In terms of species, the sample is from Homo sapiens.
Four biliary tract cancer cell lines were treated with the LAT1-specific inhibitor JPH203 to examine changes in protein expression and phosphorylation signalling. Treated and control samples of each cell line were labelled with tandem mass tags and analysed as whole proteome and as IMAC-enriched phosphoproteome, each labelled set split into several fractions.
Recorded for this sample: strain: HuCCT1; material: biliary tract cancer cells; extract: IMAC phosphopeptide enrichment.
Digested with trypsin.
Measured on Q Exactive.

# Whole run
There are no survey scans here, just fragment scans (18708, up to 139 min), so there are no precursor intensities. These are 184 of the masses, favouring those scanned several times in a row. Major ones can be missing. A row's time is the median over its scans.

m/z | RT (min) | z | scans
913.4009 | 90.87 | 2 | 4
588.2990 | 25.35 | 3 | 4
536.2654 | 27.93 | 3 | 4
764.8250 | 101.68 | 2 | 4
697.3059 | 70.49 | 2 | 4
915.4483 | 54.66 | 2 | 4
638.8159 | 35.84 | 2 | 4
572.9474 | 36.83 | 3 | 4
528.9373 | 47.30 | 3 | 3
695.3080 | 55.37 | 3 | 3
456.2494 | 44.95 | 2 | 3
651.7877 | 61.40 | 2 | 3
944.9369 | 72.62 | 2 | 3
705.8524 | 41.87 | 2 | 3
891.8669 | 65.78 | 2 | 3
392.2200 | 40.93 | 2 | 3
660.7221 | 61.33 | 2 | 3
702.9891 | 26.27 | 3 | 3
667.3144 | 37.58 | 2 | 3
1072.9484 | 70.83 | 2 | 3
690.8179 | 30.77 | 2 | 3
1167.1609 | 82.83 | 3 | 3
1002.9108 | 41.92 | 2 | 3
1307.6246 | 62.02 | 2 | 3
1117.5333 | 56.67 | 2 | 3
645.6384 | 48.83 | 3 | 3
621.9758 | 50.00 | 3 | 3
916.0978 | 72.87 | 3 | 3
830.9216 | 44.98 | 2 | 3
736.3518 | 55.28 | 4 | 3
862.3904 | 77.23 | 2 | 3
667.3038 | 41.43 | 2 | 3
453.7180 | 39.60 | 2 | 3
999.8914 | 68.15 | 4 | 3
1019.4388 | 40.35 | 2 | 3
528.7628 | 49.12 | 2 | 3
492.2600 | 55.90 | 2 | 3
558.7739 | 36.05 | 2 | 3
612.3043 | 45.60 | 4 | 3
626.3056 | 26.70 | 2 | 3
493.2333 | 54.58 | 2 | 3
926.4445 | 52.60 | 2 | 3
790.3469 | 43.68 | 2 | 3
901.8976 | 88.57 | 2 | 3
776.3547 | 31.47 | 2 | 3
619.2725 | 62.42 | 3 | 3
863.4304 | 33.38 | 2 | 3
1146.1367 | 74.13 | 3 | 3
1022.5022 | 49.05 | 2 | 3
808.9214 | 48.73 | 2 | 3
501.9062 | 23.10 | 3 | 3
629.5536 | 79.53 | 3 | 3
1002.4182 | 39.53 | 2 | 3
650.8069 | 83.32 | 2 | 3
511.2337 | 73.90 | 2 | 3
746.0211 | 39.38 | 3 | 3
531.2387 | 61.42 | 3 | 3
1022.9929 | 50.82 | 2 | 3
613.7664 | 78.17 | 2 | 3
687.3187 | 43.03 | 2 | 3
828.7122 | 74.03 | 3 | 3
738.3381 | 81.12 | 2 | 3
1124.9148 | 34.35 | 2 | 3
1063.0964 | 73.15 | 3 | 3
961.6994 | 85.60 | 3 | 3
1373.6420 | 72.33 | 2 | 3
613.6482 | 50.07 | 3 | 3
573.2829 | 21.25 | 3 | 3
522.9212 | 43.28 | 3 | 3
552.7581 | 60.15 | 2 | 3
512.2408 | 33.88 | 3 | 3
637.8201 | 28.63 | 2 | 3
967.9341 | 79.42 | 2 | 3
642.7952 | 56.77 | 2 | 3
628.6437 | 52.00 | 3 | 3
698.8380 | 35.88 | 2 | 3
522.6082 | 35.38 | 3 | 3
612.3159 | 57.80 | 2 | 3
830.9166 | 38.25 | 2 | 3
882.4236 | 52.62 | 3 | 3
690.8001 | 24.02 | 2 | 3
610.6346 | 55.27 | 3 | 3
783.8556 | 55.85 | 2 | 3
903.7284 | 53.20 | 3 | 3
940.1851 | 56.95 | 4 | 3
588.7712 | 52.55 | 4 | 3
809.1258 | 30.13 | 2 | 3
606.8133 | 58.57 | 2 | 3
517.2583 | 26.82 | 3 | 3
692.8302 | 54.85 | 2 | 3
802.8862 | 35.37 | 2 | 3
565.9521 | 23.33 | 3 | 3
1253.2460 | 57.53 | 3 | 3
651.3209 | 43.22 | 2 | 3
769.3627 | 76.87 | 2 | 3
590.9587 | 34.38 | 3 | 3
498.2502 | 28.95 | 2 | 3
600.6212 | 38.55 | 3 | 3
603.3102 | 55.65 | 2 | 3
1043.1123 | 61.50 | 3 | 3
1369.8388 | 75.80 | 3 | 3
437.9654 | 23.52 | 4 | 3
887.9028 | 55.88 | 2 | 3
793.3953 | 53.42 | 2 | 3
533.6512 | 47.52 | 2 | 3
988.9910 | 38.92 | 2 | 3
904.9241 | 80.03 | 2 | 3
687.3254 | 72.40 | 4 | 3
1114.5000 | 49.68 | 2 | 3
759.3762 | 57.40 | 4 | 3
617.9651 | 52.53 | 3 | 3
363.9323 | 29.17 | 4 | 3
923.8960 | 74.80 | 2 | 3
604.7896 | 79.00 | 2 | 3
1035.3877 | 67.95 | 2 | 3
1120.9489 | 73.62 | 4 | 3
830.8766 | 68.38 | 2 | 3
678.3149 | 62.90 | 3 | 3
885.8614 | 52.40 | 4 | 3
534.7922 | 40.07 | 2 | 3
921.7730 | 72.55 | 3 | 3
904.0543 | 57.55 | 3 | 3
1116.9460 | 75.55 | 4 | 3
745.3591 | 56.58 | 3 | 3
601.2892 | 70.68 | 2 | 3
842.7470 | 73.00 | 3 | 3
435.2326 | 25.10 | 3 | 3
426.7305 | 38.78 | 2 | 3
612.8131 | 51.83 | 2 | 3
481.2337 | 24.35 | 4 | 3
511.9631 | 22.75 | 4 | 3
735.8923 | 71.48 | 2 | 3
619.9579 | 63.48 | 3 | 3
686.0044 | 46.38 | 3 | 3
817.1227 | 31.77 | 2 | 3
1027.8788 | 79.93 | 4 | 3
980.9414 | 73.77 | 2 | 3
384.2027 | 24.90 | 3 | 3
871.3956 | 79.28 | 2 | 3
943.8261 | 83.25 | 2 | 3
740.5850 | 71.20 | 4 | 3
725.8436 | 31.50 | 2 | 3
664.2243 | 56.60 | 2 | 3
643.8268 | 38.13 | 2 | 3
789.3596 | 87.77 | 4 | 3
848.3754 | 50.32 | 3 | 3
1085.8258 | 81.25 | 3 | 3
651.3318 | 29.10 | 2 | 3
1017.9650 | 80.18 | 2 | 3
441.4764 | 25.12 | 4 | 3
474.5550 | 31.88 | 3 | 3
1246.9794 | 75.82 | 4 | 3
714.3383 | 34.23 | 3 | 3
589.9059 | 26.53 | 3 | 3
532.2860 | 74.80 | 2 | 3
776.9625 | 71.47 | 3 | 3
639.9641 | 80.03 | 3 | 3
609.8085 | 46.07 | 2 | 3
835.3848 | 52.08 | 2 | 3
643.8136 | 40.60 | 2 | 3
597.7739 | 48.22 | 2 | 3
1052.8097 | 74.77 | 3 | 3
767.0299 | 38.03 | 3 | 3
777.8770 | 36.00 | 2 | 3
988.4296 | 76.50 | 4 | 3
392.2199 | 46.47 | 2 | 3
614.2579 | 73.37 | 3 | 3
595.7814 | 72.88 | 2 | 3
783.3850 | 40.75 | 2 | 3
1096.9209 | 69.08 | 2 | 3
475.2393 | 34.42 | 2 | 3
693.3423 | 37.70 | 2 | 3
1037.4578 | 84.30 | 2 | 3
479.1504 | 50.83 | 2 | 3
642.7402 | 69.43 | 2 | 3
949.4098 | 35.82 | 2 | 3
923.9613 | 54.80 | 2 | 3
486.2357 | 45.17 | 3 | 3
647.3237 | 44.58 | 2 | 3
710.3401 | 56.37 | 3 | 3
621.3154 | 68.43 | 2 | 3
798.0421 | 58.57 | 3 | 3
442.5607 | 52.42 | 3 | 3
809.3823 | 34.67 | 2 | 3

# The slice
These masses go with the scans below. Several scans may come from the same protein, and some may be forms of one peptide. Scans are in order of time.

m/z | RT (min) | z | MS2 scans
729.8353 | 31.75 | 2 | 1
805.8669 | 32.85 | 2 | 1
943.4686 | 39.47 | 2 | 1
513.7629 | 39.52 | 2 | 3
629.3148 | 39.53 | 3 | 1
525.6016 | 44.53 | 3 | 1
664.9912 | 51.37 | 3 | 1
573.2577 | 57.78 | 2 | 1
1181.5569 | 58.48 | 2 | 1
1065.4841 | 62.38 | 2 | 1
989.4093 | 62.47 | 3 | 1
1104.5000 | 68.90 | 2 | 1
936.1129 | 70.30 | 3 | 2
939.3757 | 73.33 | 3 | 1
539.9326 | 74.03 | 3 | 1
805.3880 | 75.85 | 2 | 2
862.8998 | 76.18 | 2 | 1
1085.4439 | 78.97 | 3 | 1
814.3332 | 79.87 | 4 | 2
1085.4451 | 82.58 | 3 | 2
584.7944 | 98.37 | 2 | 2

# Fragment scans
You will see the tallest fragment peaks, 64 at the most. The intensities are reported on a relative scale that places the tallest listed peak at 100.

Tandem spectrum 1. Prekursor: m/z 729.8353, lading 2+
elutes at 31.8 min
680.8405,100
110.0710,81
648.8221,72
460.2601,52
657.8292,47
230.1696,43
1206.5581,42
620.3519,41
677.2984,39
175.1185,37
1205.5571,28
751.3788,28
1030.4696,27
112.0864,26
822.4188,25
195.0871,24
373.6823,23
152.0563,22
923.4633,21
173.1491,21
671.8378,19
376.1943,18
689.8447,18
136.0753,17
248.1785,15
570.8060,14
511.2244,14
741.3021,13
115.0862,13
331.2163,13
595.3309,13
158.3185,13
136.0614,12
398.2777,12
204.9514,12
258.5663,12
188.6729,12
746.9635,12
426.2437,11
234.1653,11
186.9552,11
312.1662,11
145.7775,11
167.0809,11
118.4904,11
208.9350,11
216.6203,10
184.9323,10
Peaks accounted for: 680.8405 [precursor-H3PO4++]; 110.0710 [immonium H]; 460.2601 [b2]; 230.1696 [whole tag]; 175.1185 [y1]; 751.3788 [b4]; 1030.4696 [y9-H3PO4]; 112.0864 [immonium R-NH3]; 822.4188 [b5]; 923.4633 [b6]; 136.0753 [immonium Y]; 331.2163 [b1]; 595.3309 [a3]
Best hit: (tmt)-TEYQATHGS(ph)R (confidence 98%)
From: Band 4.1-like protein 4B (EPB41L4B, Q9H329)

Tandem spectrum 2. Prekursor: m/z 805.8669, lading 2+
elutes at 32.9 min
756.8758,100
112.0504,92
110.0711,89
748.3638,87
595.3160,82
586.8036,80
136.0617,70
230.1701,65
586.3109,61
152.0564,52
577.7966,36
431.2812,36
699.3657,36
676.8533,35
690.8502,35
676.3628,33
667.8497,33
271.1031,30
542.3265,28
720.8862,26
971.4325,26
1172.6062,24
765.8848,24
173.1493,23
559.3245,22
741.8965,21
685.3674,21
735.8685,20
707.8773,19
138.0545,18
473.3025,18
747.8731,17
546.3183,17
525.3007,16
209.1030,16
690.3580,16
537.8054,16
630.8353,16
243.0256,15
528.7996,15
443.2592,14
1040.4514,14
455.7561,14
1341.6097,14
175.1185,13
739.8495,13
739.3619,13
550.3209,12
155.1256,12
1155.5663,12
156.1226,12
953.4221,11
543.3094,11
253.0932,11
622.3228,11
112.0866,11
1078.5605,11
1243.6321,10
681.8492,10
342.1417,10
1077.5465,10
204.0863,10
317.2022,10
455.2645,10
Peaks accounted for: none made
Best hit: unknown

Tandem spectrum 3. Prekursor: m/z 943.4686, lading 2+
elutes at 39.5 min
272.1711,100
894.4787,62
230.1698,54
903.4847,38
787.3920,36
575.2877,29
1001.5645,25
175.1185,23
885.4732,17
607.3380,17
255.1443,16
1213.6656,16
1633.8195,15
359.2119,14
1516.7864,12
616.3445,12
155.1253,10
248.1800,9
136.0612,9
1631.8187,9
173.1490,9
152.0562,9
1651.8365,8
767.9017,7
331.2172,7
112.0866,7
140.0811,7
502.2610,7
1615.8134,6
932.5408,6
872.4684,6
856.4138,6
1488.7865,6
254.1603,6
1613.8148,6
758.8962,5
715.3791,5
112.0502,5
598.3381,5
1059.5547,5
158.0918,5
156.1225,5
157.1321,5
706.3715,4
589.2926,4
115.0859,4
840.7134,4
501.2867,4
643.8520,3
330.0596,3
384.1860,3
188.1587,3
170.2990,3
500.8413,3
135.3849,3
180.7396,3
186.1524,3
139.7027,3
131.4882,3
Peaks accounted for: 272.1711 [y2]; 894.4787 [precursor-H3PO4++]; 230.1698 [whole tag]; 787.3920 [y7]; 575.2877 [b3]; 1001.5645 [b5-H3PO4]; 175.1185 [y1]; 607.3380 [y9-H3PO4++]; 255.1443 [y2-NH3]; 1213.6656 [y9-H3PO4]; 359.2119 [b1]; 1516.7864 [b10-H3PO4]; 331.2172 [a1]; 112.0866 [immonium R-NH3]; 502.2610 [y4]; 932.5408 [b4]; 856.4138 [b11++]; 254.1603 [y2-H2O]; 758.8962 [b10-H3PO4++]; 715.3791 [y11-H3PO4++]; 158.0918 [y1-NH3]; 589.2926 [y5]; 643.8520 [b8-H3PO4++]; 384.1860 [y3-NH3]
Best hit: (tmt)-ETDK(tmt)S(ph)PTSTEPR (confidence 99%)
From: Centriole, cilia and spindle-associated protein (CCSAP, Q6IQ19)

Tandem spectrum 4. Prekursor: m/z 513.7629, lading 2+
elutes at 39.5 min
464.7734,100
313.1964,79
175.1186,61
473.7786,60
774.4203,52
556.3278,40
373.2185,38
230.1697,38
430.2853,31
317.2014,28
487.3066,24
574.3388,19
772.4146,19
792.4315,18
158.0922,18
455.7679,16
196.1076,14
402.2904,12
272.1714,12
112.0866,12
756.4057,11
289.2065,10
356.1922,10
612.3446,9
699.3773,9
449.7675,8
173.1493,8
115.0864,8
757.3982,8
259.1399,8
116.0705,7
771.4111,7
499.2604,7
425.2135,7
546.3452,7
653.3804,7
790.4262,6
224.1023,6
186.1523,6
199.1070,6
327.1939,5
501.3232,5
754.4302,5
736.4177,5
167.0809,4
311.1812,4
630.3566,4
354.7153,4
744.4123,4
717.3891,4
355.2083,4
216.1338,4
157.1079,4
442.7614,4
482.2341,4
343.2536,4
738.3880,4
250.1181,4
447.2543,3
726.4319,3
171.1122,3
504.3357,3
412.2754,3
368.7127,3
Peaks accounted for: 464.7734 [precursor-H3PO4++]; 175.1186 [y1]; 230.1697 [whole tag]; 430.2853 [b2]; 158.0922 [y1-NH3]; 402.2904 [a2]; 272.1714 [y2]; 112.0866 [immonium R-NH3]; 499.2604 [y5-H3PO4]; 501.3232 [b3]; 754.4302 [b6-H3PO4]; 157.1079 [y1-H2O]; 343.2536 [b1]; 412.2754 [b2-H2O]
Best hit: (tmt)-LSASS(ph)PR (confidence 75%) or (tmt)-LSAS(ph)SPR (confidence 15%)
From: Zinc finger MYND domain-containing protein 11 (ZMYND11, Q15326) (or a close relative)

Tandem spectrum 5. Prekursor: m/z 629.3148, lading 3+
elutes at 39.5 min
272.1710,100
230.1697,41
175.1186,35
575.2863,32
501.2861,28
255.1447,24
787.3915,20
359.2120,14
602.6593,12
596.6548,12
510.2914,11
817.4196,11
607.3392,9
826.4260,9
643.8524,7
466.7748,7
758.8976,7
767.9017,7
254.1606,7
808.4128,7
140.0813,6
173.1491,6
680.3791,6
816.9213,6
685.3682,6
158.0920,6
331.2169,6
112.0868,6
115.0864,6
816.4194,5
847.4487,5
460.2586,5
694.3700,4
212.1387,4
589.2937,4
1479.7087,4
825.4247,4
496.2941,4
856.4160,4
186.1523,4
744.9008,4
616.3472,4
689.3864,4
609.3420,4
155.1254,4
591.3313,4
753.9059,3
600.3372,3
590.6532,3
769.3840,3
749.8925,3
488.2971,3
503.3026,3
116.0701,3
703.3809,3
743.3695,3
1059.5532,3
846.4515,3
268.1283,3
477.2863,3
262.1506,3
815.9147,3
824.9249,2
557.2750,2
The same neutral mass as scan 3, in a different charge state and at about the same time. Shared peaks include scan 3's b1, b3, b11++, y1, y2, y5 and y7.
Peaks accounted for: 272.1710 [y2]; 230.1697 [whole tag]; 175.1186 [y1]; 575.2863 [b3]; 501.2861 [b5-H3PO4++]; 255.1447 [y2-NH3]; 787.3915 [y7]; 359.2120 [b1]; 596.6548 [precursor-H3PO4+++]; 607.3392 [y9-H3PO4++]; 643.8524 [b8-H3PO4++]; 466.7748 [b4++]; 758.8976 [b10-H3PO4++]; 254.1606 [y2-H2O]; 158.0920 [y1-NH3]; 331.2169 [a1]; 112.0868 [immonium R-NH3]; 460.2586 [b2]; 694.3700 [b9-H3PO4++]; 589.2937 [y5]; 856.4160 [b11++]; 600.3372 [b7-H3PO4++]; 769.3840 [y7-H2O]; 743.3695 [b9++]; 557.2750 [b3-H2O]
Best hit: (tmt)-ETDK(tmt)S(ph)PTSTEPR (confidence 99%)
From: Centriole, cilia and spindle-associated protein (CCSAP, Q6IQ19)

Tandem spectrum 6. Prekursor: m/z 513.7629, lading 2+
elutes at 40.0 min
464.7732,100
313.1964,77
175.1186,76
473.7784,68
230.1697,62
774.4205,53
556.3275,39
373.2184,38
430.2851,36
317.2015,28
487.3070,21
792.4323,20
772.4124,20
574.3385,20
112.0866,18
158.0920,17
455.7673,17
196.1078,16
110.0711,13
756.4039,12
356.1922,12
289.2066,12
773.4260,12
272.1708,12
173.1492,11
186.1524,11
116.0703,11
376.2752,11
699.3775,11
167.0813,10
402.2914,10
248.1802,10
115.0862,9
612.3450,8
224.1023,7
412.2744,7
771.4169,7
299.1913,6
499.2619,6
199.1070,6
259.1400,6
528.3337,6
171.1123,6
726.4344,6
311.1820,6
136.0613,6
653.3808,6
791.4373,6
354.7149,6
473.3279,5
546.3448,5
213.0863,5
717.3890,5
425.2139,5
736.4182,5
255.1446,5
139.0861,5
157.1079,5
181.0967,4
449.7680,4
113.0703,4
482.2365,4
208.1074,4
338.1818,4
Peaks accounted for: 464.7732 [precursor-H3PO4++]; 175.1186 [y1]; 230.1697 [whole tag]; 430.2851 [b2]; 112.0866 [immonium R-NH3]; 158.0920 [y1-NH3]; 272.1708 [y2]; 402.2914 [a2]; 412.2744 [b2-H2O]; 499.2619 [y5-H3PO4]; 473.3279 [a3]; 255.1446 [y2-NH3]; 157.1079 [y1-H2O]
Best hit: (tmt)-LSASS(ph)PR (confidence 45%) or (tmt)-SLAS(ph)SPR (confidence 25%) or (tmt)-LSAS(ph)SPR (confidence 10%)
From: Zinc finger MYND domain-containing protein 11 (ZMYND11, Q15326) (or a close relative), if the peptide is right

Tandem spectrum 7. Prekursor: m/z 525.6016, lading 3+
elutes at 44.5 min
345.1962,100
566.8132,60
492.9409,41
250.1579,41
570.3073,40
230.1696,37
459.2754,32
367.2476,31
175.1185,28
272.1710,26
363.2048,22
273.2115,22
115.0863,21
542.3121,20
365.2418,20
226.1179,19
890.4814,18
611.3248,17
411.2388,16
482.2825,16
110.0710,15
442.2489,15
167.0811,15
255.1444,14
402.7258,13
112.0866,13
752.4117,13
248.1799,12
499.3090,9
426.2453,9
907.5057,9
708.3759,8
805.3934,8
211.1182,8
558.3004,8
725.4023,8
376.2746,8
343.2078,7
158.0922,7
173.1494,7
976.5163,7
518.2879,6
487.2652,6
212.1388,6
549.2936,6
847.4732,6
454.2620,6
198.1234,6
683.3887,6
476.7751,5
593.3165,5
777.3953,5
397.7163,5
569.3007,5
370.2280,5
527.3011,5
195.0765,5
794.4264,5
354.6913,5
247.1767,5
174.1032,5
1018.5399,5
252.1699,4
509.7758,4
Peaks accounted for: 345.1962 [b1]; 566.8132 [y10-H3PO4++]; 492.9409 [precursor-H3PO4+++]; 250.1579 [y4++]; 570.3073 [b3]; 230.1696 [whole tag]; 175.1185 [y1]; 272.1710 [y2]; 363.2048 [y6++]; 542.3121 [a3]; 226.1179 [internal PQ]; 611.3248 [y5-NH3]; 482.2825 [y4-NH3]; 442.2489 [b2]; 255.1444 [y2-NH3]; 112.0866 [immonium R-NH3]; 752.4117 [b5-H3PO4]; 499.3090 [y4]; 907.5057 [y8-H3PO4]; 708.3759 [y6-NH3]; 725.4023 [y6]; 158.0922 [y1-NH3]; 518.2879 [y9-H3PO4++]; 454.2620 [y8-H3PO4++]; 198.1234 [internal PQ-CO]; 683.3887 [b4]; 397.7163 [y7-H3PO4++]; 794.4264 [y7-H3PO4]; 354.6913 [y6-NH3++]
Best hit: (tmt)-DPQLS(ph)PEARPR (confidence 99%)
From: a variant or close relative of Supervillin (SVIL, O95425)

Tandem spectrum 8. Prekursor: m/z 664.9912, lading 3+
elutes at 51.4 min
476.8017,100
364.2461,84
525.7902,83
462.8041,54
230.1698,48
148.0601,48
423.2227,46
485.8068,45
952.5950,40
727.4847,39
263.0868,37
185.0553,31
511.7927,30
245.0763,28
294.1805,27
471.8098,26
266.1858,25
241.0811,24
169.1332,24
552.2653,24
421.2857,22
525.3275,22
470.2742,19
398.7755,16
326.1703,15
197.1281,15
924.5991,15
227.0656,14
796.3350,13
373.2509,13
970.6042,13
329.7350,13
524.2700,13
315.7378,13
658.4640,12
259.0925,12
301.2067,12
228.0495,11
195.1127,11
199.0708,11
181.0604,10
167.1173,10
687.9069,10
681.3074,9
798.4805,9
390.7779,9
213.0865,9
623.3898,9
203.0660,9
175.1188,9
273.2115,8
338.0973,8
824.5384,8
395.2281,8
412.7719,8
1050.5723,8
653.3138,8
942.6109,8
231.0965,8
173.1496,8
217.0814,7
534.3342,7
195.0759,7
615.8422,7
Peaks accounted for: 476.8017 [b5-H3PO4++]; 364.2461 [b3-H3PO4++]; 525.7902 [b5++]; 230.1698 [whole tag]; 148.0601 [y1]; 423.2227 [internal PPVE]; 952.5950 [b5-H3PO4]; 727.4847 [b3-H3PO4]; 263.0868 [y2]; 245.0763 [y2-H2O]; 294.1805 [internal PPV]; 241.0811 [internal EE-H2O]; 169.1332 [internal PV-CO]; 552.2653 [internal PPVEE]; 525.3275 [b6-H3PO4++]; 326.1703 [internal PVE]; 197.1281 [internal PV]; 329.7350 [b2++]; 658.4640 [b2]; 259.0925 [internal EE]; 301.2067 [b1]; 195.1127 [internal PP]; 167.1173 [internal PP-CO]; 687.9069 [b9-H3PO4++]; 681.3074 [internal PPVEEE]; 623.3898 [b8-H3PO4++]; 273.2115 [a1]; 824.5384 [b4-H3PO4]; 412.7719 [b4-H3PO4++]; 1050.5723 [b5]; 231.0965 [internal EE-CO]
Best hit: (tmt)-AK(tmt)S(ph)PQPPVEEEDE (confidence 99%)
From: Heterogeneous nuclear ribonucleoprotein U (HNRNPU, Q00839)

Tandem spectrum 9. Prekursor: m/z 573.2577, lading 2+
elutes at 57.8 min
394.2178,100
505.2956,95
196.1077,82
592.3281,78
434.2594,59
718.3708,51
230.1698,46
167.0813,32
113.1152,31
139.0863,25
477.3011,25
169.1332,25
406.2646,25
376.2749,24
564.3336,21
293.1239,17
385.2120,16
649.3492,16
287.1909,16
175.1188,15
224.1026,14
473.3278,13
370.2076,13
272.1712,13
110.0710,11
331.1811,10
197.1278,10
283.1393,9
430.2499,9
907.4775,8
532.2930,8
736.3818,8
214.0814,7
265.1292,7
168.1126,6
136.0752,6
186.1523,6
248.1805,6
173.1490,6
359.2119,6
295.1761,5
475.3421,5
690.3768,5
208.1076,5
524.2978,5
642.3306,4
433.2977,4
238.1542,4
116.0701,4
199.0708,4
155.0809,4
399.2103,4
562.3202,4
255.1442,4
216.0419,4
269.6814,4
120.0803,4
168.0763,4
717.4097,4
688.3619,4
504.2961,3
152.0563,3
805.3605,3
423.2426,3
Peaks accounted for: 505.2956 [b3]; 592.3281 [b4]; 434.2594 [b2]; 718.3708 [b6-H3PO4]; 230.1698 [whole tag]; 477.3011 [a3]; 406.2646 [a2]; 564.3336 [a4]; 649.3492 [b5]; 287.1909 [b1]; 120.0803 [immonium F]
Best hit: (tmt)-GFASGS(ph)PVD (confidence 99%)
From: Protein mono-ADP-ribosyltransferase PARP9 (PARP9, Q8IXQ6)

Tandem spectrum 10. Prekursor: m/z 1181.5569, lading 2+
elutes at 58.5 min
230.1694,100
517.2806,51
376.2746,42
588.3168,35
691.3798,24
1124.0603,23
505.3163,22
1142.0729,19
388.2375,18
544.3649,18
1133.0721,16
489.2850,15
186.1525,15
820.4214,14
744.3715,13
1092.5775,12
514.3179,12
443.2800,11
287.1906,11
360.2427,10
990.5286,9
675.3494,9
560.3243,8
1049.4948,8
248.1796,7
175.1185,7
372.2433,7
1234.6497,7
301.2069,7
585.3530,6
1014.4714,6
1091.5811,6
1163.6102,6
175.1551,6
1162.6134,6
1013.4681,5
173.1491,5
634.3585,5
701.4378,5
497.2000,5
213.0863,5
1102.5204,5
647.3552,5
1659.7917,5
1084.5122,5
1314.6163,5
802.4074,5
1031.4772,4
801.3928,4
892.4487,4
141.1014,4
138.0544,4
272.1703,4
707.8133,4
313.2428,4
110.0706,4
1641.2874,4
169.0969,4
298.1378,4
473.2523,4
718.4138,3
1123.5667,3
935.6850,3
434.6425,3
Peaks accounted for: 230.1694 [whole tag]; 517.2806 [b3]; 376.2746 [y1]; 588.3168 [b4]; 691.3798 [y4]; 505.3163 [y2]; 388.2375 [b2]; 489.2850 [a3]; 820.4214 [y5]; 744.3715 [b6-H3PO4]; 287.1906 [b1]; 360.2427 [a2]; 990.5286 [y7]; 675.3494 [b5]; 560.3243 [a4]; 1091.5811 [y8]; 1163.6102 [y9 isotope]; 1162.6134 [y9]; 634.3585 [y3]; 1102.5204 [b10-H3PO4]; 647.3552 [a5]; 802.4074 [y5-H2O]; 1031.4772 [b9-H3PO4]; 801.3928 [b7-H3PO4]
Best hit: (tmt)-GTEASS(ph)GTEAATGLEGEEK(tmt) (confidence 70%) or (tmt)-GTEASSGT(ph)EAATGLEGEEK(tmt) (confidence 25%)
From: pre-rRNA 2'-O-ribose RNA methyltransferase FTSJ3 (FTSJ3, Q8IY81)

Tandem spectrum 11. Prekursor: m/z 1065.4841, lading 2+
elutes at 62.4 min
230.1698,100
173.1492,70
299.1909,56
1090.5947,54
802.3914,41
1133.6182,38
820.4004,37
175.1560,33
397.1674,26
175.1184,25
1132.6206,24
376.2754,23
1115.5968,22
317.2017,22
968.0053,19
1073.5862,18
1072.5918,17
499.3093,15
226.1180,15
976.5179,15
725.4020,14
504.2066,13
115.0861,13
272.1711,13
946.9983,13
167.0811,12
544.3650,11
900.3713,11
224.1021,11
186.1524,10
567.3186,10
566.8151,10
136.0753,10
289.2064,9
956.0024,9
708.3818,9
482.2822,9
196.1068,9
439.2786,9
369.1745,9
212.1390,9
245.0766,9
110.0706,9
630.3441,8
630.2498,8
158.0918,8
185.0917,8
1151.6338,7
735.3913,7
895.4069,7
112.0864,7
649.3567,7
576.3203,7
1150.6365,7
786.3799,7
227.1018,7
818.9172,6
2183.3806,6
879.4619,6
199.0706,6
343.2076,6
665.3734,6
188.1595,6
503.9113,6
Against scan 7, this peptide measures about 555.17 Da heavier. Shared peaks include that scan's y1, y2, y4 and y6. Shifted by that mass: scan 7's b1 to 900.3713 (b6 here).
Peaks accounted for: 230.1698 [whole tag]; 802.3914 [b6-H3PO4]; 397.1674 [b1]; 175.1184 [y1]; 1132.6206 [y10-H3PO4]; 499.3093 [y4]; 725.4020 [y6]; 504.2066 [internal PSFGD]; 272.1711 [y2]; 900.3713 [b6]; 567.3186 [y10-H3PO4++ isotope]; 566.8151 [y10-H3PO4++]; 708.3818 [y6-NH3]; 482.2822 [y4-NH3]; 369.1745 [a1]; 630.3441 [b4-H3PO4]; 158.0918 [y1-NH3]; 112.0864 [immonium R-NH3]
Best hit: (tmt)-S(ph)PSFGDPQLS(ph)PEARPR (confidence 85%)
From: a variant or close relative of Supervillin (SVIL, O95425)

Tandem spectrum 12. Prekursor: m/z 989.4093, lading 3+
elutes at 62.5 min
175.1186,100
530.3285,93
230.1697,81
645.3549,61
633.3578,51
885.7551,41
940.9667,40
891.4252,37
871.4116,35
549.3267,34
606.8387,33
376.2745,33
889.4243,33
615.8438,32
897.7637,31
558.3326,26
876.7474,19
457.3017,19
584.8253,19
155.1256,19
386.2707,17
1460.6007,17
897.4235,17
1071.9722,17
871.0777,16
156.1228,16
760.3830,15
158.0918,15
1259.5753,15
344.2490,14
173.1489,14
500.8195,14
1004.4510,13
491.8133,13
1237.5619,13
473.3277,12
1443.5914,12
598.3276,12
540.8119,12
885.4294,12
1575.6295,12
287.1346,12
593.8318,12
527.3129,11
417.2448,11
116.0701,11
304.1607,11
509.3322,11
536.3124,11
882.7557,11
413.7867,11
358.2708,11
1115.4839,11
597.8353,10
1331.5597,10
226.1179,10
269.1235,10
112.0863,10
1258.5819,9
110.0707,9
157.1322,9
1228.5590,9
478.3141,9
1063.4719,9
Peaks accounted for: none made
Best hit: no confident match

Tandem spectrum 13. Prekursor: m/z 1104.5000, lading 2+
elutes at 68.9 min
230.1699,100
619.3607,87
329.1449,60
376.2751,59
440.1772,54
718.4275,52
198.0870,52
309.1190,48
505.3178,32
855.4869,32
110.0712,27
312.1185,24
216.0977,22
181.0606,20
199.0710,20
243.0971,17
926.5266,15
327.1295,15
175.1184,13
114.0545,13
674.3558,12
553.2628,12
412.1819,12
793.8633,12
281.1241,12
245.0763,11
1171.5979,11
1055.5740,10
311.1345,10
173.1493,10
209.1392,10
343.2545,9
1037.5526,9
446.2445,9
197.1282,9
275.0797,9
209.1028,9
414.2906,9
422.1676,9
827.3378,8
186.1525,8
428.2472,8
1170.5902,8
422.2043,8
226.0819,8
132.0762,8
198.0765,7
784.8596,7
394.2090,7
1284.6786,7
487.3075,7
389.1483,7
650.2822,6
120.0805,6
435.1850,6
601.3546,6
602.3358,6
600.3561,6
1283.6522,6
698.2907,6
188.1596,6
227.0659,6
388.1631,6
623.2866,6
Peaks accounted for: 230.1699 [whole tag]; 619.3607 [y3]; 376.2751 [y1]; 440.1772 [b4-H3PO4]; 718.4275 [y4]; 505.3178 [y2]; 855.4869 [y5]; 110.0712 [immonium H]; 312.1185 [b3-H3PO4]; 243.0971 [b2]; 926.5266 [y6]; 114.0545 [b1]; 553.2628 [b5-H3PO4]; 245.0763 [internal DE]; 1171.5979 [y8 isotope]; 1055.5740 [y7]; 1037.5526 [y7-H2O]; 275.0797 [internal NC(cam)]; 209.1028 [internal AH]; 827.3378 [b7-H3PO4]; 1170.5902 [y8]; 487.3075 [y2-H2O]; 389.1483 [internal C(cam)LD]; 601.3546 [y3-H2O]; 602.3358 [y3-NH3]; 227.0659 [internal DE-H2O]; 388.1631 [internal LNC(cam)]
Best hit: (ac)-AES(ph)QLNC(cam)LDEAHVNEK(tmt) (confidence 99%)
From: Protein FAM83F (FAM83F, Q8NEG4)

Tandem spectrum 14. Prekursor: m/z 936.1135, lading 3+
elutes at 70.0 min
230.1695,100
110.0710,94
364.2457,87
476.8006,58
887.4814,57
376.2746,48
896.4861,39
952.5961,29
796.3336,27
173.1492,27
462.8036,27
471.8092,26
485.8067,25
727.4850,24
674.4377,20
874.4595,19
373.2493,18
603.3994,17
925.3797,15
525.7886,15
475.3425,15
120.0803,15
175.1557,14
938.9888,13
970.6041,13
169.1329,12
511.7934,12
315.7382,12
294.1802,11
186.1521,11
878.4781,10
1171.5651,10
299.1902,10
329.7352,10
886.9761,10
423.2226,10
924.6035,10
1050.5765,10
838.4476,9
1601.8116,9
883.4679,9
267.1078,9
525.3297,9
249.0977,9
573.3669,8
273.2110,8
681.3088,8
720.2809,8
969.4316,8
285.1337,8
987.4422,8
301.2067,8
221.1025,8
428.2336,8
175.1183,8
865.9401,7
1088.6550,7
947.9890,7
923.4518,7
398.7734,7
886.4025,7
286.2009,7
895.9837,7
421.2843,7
Against scan 8, the neutral mass is about 813.37 Da heavier. The peaks in common include that scan's b1, b2++, b5 and b5++.
Peaks accounted for: 230.1695 [whole tag]; 110.0710 [immonium H]; 364.2457 [b3-H3PO4++]; 476.8006 [b5-H3PO4++]; 952.5961 [b5-H3PO4]; 727.4850 [b3-H3PO4]; 874.4595 [b12-H3PO4++]; 525.7886 [b5++]; 120.0803 [immonium F]; 938.9888 [b13-H3PO4++]; 294.1802 [internal PPV]; 329.7352 [b2++]; 423.2226 [internal PPVE]; 1050.5765 [b5]; 525.3297 [b6-H3PO4++]; 273.2110 [a1]; 681.3088 [internal PPVEEE]; 301.2067 [b1]; 865.9401 [b11++]; 923.4518 [b12++]
Best hit: (tmt)-AK(tmt)S(ph)PQPPVEEEDEHFDDTVV (confidence 55%)
From: Heterogeneous nuclear ribonucleoprotein U (HNRNPU, Q00839), if the peptide is right

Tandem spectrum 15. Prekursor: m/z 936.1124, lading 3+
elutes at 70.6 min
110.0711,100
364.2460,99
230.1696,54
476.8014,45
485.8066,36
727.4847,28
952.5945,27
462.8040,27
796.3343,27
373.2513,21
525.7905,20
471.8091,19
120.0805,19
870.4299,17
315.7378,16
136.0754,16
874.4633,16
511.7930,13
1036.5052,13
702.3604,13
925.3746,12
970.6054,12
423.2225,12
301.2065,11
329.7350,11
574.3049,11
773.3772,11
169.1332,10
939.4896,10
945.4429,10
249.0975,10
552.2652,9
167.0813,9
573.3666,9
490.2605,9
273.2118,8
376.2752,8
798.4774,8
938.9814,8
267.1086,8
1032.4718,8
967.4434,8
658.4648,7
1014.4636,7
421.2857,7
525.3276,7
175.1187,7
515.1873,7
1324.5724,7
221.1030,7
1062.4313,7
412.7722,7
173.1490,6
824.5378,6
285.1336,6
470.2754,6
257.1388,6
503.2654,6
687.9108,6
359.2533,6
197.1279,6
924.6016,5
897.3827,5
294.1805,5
Peaks accounted for: 110.0711 [immonium H]; 364.2460 [b3-H3PO4++]; 230.1696 [whole tag]; 476.8014 [b5-H3PO4++]; 727.4847 [b3-H3PO4]; 952.5945 [b5-H3PO4]; 525.7905 [b5++]; 120.0805 [immonium F]; 874.4633 [b12-H3PO4++]; 423.2225 [internal PPVE]; 301.2065 [b1]; 329.7350 [b2++]; 169.1332 [internal PV-CO]; 939.4896 [b13-H3PO4++ isotope]; 249.0975 [internal EH-H2O]; 552.2652 [internal PPVEE]; 273.2118 [a1]; 938.9814 [b13-H3PO4++]; 267.1086 [internal EH]; 658.4648 [b2]; 525.3276 [b6-H3PO4++]; 515.1873 [internal HFDD]; 412.7722 [b4-H3PO4++]; 824.5378 [b4-H3PO4]; 285.1336 [internal HF]; 257.1388 [internal HF-CO]; 687.9108 [b9-H3PO4++]; 197.1279 [internal PV]; 294.1805 [internal PPV]
Best hit: (tmt)-AK(tmt)S(ph)PQPPVEEEDEHFDDTVV (confidence 40%)
From: Heterogeneous nuclear ribonucleoprotein U (HNRNPU, Q00839), if the peptide is right

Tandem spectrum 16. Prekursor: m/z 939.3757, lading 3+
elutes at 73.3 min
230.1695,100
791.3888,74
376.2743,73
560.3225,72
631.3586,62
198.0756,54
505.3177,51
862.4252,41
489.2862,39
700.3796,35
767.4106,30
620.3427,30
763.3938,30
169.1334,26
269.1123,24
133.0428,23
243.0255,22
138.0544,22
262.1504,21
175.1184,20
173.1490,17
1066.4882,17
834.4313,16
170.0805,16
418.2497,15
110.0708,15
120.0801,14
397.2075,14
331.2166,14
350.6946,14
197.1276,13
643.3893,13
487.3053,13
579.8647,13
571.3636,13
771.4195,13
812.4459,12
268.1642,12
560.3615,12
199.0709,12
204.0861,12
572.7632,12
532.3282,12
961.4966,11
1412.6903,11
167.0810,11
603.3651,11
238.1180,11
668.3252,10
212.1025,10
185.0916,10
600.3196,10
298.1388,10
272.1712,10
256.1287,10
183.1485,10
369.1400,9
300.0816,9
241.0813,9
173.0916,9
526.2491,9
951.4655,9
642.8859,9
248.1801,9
Peaks accounted for: 230.1695 [whole tag]; 791.3888 [b6]; 376.2743 [y1]; 560.3225 [b4]; 631.3586 [b5]; 505.3177 [y2]; 862.4252 [b7]; 489.2862 [b3]; 767.4106 [y4]; 620.3427 [y3]; 763.3938 [a6]; 133.0428 [immonium C(cam)]; 1066.4882 [y7-H3PO4]; 834.4313 [a7]; 418.2497 [b2]; 120.0801 [immonium F]; 331.2166 [b1]; 487.3053 [y2-H2O]; 532.3282 [a4]; 961.4966 [b8]; 603.3651 [a5]; 951.4655 [y6-H3PO4]
Best hit: (tmt)-TSAAAC(cam)AVT(ph)DLS(ph)DDS(ph)DFDEK(tmt) (confidence 95%)
From: Something about silencing protein 10 (UTP3, Q9NQZ2)

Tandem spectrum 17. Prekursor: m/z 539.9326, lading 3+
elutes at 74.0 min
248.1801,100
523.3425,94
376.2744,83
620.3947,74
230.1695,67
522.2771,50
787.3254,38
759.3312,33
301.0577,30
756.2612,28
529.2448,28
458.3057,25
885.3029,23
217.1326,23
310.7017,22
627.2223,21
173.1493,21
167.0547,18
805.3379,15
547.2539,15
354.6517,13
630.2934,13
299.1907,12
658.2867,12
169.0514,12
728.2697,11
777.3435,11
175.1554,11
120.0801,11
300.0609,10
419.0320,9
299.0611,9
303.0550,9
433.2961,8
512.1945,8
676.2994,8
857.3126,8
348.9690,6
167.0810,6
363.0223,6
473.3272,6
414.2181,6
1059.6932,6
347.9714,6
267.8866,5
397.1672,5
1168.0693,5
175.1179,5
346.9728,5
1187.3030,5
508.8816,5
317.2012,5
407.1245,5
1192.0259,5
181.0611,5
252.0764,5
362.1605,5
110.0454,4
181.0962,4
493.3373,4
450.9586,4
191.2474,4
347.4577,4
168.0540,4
Peaks accounted for: 523.3425 [y2]; 376.2744 [y1]; 620.3947 [y3]; 230.1695 [whole tag]; 787.3254 [b5-H3PO4]; 756.2612 [b4]; 529.2448 [b3-H3PO4]; 885.3029 [b5]; 310.7017 [y3++]; 627.2223 [b3]; 658.2867 [b4-H3PO4]; 728.2697 [a4]; 120.0801 [immonium F]; 512.1945 [b2]; 857.3126 [a5]; 414.2181 [b2-H3PO4]; 397.1672 [b1]
Best hit: (tmt)-S(ph)DDEEIPFK(tmt) (confidence 99%)
From: E3 ubiquitin-protein ligase RNF113A (RNF113A, O15541)

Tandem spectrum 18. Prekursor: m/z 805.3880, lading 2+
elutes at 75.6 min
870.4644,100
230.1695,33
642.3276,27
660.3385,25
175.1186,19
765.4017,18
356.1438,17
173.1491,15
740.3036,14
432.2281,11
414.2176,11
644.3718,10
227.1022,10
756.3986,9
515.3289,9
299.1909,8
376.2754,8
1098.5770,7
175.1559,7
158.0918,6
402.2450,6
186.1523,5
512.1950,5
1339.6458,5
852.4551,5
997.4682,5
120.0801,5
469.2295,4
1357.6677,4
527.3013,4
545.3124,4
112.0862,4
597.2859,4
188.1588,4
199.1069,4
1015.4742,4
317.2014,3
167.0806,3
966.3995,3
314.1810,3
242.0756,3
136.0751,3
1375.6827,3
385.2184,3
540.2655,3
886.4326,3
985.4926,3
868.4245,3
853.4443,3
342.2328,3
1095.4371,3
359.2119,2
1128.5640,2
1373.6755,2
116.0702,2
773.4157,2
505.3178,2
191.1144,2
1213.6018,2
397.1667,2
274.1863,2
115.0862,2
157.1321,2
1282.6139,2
Peaks accounted for: 870.4644 [y8]; 230.1695 [whole tag]; 642.3276 [b4-H3PO4]; 175.1186 [y1]; 356.1438 [internal PEE]; 740.3036 [b4]; 414.2176 [b2-H3PO4]; 644.3718 [y6]; 227.1022 [internal PE]; 756.3986 [precursor-H3PO4++]; 515.3289 [y5]; 1098.5770 [y10]; 158.0918 [y1-NH3]; 402.2450 [y4]; 512.1950 [b2]; 852.4551 [y8-H2O]; 997.4682 [b7-H3PO4]; 469.2295 [internal PEEL]; 527.3013 [b3-H3PO4]; 112.0862 [immonium R-NH3]; 597.2859 [a3]; 199.1069 [internal PE-CO]; 966.3995 [b6]; 314.1810 [y3-NH3]; 385.2184 [y4-NH3]; 540.2655 [internal PEELA]; 985.4926 [y9]; 868.4245 [b6-H3PO4]; 853.4443 [y8-NH3]; 1095.4371 [b7]; 773.4157 [y7]; 1213.6018 [y11]; 397.1667 [b1]; 274.1863 [y2]
Best hit: (tmt)-S(ph)DLDPEELAGVR (confidence 99%)
From: pre-rRNA 2'-O-ribose RNA methyltransferase FTSJ3 (FTSJ3, Q8IY81)

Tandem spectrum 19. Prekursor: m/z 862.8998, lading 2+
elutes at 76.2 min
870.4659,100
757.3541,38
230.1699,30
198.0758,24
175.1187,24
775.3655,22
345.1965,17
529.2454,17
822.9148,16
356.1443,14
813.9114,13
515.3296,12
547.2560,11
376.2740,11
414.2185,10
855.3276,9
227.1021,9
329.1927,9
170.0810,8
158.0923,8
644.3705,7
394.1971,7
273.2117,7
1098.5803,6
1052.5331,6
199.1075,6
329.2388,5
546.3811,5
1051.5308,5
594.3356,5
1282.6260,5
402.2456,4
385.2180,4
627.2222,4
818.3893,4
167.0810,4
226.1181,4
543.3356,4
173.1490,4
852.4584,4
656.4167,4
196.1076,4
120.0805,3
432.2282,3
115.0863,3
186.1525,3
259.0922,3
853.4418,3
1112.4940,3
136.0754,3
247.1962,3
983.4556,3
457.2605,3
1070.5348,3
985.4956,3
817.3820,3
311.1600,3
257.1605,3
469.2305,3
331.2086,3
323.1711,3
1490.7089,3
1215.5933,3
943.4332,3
Against scan 18, the neutral mass is about 115.02 Da heavier. Shared peaks include that scan's y1, y4, y5, y6, y8, y9 and y10. Moved by the same mass: scan 18's b2 to 627.2222 (b3 here), b4 to 855.3276 (b5 here).
Peaks accounted for: 870.4659 [y8]; 757.3541 [b5-H3PO4]; 230.1699 [whole tag]; 175.1187 [y1]; 345.1965 [b1]; 529.2454 [b3-H3PO4]; 356.1443 [internal PEE]; 813.9114 [precursor-H3PO4++]; 515.3296 [y5]; 414.2185 [b2-H3PO4]; 855.3276 [b5]; 227.1021 [internal PE]; 158.0923 [y1-NH3]; 644.3705 [y6]; 1098.5803 [y10]; 199.1075 [internal PE-CO]; 1282.6260 [y12-H3PO4]; 402.2456 [y4]; 385.2180 [y4-NH3]; 627.2222 [b3]; 852.4584 [y8-H2O]; 259.0922 [internal EE]; 853.4418 [y8-NH3]; 1112.4940 [b8-H3PO4]; 983.4556 [b7-H3PO4]; 985.4956 [y9]; 257.1605 [y2-NH3]; 469.2305 [internal PEEL]; 331.2086 [y3]
Best hit: (tmt)-DS(ph)DLDPEELAGVR (confidence 99%)
From: pre-rRNA 2'-O-ribose RNA methyltransferase FTSJ3 (FTSJ3, Q8IY81)

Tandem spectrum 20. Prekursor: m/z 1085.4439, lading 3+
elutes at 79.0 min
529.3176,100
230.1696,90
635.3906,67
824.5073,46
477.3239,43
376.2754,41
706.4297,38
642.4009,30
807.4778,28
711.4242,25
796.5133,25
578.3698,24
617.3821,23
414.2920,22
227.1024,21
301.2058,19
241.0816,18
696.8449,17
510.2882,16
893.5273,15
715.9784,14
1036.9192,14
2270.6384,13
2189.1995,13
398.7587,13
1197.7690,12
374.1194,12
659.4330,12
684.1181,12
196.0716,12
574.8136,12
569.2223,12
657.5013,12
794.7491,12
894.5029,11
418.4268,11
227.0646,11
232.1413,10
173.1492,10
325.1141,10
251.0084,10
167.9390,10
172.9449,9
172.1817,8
Peaks accounted for: 529.3176 [b3]; 230.1696 [whole tag]; 635.3906 [y4]; 824.5073 [b6-H3PO4]; 477.3239 [y2]; 376.2754 [y1]; 706.4297 [y5]; 642.4009 [b4]; 807.4778 [y6]; 711.4242 [b5-H3PO4]; 578.3698 [y3]; 617.3821 [y4-H2O]; 414.2920 [b2]; 301.2058 [b1]; 374.1194 [internal EED]; 894.5029 [y7]
Best hit: (tmt)-ALDIS(ph)LS(ph)S(ph)GEEDEGDEEDSTAGTTK(tmt) (confidence 85%)
From: pre-rRNA 2'-O-ribose RNA methyltransferase FTSJ3 (FTSJ3, Q8IY81)

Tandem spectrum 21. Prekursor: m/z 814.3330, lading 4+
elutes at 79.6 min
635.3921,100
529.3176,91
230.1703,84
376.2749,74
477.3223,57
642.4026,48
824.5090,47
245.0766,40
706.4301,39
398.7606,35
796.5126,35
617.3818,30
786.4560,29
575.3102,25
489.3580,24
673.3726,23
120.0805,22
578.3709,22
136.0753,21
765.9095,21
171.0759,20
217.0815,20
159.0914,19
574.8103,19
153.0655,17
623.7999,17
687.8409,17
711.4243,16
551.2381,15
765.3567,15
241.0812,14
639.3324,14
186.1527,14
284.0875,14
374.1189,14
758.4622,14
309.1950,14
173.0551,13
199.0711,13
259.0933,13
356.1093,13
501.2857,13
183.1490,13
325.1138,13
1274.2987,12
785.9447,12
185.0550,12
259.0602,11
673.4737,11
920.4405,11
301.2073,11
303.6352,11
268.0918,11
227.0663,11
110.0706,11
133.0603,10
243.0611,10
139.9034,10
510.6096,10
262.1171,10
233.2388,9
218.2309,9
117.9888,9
Peaks accounted for: 635.3921 [y4]; 529.3176 [b3]; 230.1703 [whole tag]; 376.2749 [y1]; 477.3223 [y2]; 642.4026 [b4]; 824.5090 [b6-H3PO4]; 706.4301 [y5]; 617.3818 [y4-H2O]; 578.3709 [y3]; 711.4243 [b5-H3PO4]; 374.1189 [internal EED]; 309.1950 [y4-H2O++]; 356.1093 [internal EED-H2O]; 301.2073 [b1]
Best hit: (tmt)-ALDIS(ph)LS(ph)S(ph)GEEDEGDEEDSTAGTTK(tmt) (confidence 40%) or (tmt)-ALDIS(ph)LSS(ph)GEEDEGDEEDS(ph)TAGTTK(tmt) (confidence 20%) or (tmt)-ALDIS(ph)LS(ph)SGEEDEGDEEDS(ph)TAGTTK(tmt) (confidence 15%)
From: pre-rRNA 2'-O-ribose RNA methyltransferase FTSJ3 (FTSJ3, Q8IY81), if the peptide is right

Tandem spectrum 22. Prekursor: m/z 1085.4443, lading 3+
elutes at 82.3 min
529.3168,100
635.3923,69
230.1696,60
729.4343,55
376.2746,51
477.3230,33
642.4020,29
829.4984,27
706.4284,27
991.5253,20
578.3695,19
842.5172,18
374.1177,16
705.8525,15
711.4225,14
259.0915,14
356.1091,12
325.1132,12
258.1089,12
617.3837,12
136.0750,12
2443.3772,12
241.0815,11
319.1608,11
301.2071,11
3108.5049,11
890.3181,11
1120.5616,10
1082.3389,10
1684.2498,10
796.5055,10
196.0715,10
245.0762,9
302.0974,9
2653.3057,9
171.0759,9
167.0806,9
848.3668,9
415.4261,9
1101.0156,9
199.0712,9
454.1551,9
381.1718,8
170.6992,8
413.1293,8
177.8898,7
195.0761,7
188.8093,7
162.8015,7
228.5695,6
The same precursor as scan 20, but 3 min later. A modification may sit on another residue here, which would move the fragments between the two sites. Recurring here: that scan's b1, b3, b4, y1, y2, y3, y4 and y5.
Peaks accounted for: 529.3168 [b3]; 635.3923 [y4]; 230.1696 [whole tag]; 729.4343 [b5]; 376.2746 [y1]; 477.3230 [y2]; 642.4020 [b4]; 706.4284 [y5]; 578.3695 [y3]; 842.5172 [b6]; 374.1177 [internal EED]; 711.4225 [b5-H2O]; 259.0915 [internal EE]; 356.1091 [internal EED-H2O]; 617.3837 [y4-H2O]; 241.0815 [internal EE-H2O]; 301.2071 [b1]; 1120.5616 [y9-H3PO4]; 245.0762 [internal ED]; 302.0974 [internal DEG]
Best hit: (tmt)-ALDISLS(ph)S(ph)GEEDEGDEEDS(ph)TAGTTK(tmt) (confidence 65%) or (tmt)-ALDISLS(ph)S(ph)GEEDEGDEEDST(ph)AGTTK(tmt) (confidence 20%)
From: pre-rRNA 2'-O-ribose RNA methyltransferase FTSJ3 (FTSJ3, Q8IY81), if the peptide is right

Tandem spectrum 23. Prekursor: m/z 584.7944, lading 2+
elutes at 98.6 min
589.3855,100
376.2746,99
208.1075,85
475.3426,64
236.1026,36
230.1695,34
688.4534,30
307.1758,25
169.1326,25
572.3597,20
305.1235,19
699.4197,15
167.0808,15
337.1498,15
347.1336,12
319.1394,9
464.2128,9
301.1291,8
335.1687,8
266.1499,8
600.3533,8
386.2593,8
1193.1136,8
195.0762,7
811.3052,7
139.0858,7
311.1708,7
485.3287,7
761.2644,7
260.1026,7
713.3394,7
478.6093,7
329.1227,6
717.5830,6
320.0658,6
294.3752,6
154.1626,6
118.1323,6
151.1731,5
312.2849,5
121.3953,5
Peaks accounted for: 589.3855 [y3]; 376.2746 [y1]; 475.3426 [y2]; 230.1695 [whole tag]; 688.4534 [y4]; 572.3597 [y3-NH3]; 311.1708 [internal PVN]
Best hit: (ac)-SSS(ph)PVNVK(tmt) (confidence 75%) or (ac)-SS(ph)SPVNVK(tmt) (confidence 15%) or (ac)-S(ph)SSPVNVK(tmt) (confidence 5%)
From: Heterogeneous nuclear ribonucleoprotein U (HNRNPU, Q00839)

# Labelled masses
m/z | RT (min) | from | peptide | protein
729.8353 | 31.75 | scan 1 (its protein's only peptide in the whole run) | (tmt)-TEYQATHGS(ph)R | EPB41L4B (rests on one peptide)
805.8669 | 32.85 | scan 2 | unknown | -
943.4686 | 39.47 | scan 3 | (tmt)-ETDK(tmt)S(ph)PTSTEPR | CCSAP
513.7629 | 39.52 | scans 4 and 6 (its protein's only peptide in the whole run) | (tmt)-LSASS(ph)PR (site uncertain) | ZMYND11 (or a close relative) (rests on one peptide)
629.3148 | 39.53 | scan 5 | (tmt)-ETDK(tmt)S(ph)PTSTEPR | CCSAP
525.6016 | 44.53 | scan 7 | (tmt)-DPQLS(ph)PEARPR | a variant or close relative of SVIL
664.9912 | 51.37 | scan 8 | (tmt)-AK(tmt)S(ph)PQPPVEEEDE | HNRNPU
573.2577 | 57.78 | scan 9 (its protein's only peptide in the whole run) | (tmt)-GFASGS(ph)PVD | PARP9 (rests on one peptide)
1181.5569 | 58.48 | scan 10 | (tmt)-GTEASS(ph)GTEAATGLEGEEK(tmt) (site uncertain) | FTSJ3
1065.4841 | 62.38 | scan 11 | (tmt)-S(ph)PSFGDPQLS(ph)PEARPR | a variant or close relative of SVIL
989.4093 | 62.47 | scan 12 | unknown | -
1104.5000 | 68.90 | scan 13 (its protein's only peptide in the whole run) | (ac)-AES(ph)QLNC(cam)LDEAHVNEK(tmt) | FAM83F (rests on one peptide)
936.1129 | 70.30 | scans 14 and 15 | (tmt)-AK(tmt)S(ph)PQPPVEEEDEHFDDTVV (uncertain) | HNRNPU, if the peptide is right
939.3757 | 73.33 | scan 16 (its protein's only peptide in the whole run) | (tmt)-TSAAAC(cam)AVT(ph)DLS(ph)DDS(ph)DFDEK(tmt) | UTP3 (rests on one peptide)
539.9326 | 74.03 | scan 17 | (tmt)-S(ph)DDEEIPFK(tmt) | RNF113A
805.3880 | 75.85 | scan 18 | (tmt)-S(ph)DLDPEELAGVR | FTSJ3
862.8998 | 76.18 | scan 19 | (tmt)-DS(ph)DLDPEELAGVR | FTSJ3
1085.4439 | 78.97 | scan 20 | (tmt)-ALDIS(ph)LS(ph)S(ph)GEEDEGDEEDSTAGTTK(tmt) | FTSJ3
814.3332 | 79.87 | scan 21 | (tmt)-ALDIS(ph)LS(ph)S(ph)GEEDEGDEEDSTAGTTK(tmt) (only a guess) | FTSJ3, if the peptide is right
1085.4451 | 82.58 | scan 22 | (tmt)-ALDISLS(ph)S(ph)GEEDEGDEEDS(ph)TAGTTK(tmt) (uncertain) | FTSJ3, if the peptide is right
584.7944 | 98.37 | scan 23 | (ac)-SSS(ph)PVNVK(tmt) (site uncertain) | HNRNPU

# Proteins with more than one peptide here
- Scans 7 and 11: 2 peptides of Supervillin (SVIL, O95425) or of its close relatives.
- Scans 8 and 23: 2 peptides of Heterogeneous nuclear ribonucleoprotein U (HNRNPU, Q00839). These scans cover residues 2-9 and 269-281 of its 825 residues. Scans 14 and 15 may belong here too.
- Scans 10, 18, 19 and 20: 4 peptides of pre-rRNA 2'-O-ribose RNA methyltransferase FTSJ3 (FTSJ3, Q8IY81). These scans cover residues 329-353, 470-482 and 594-612 of its 847 residues. Scans 21 and 22 may belong here too.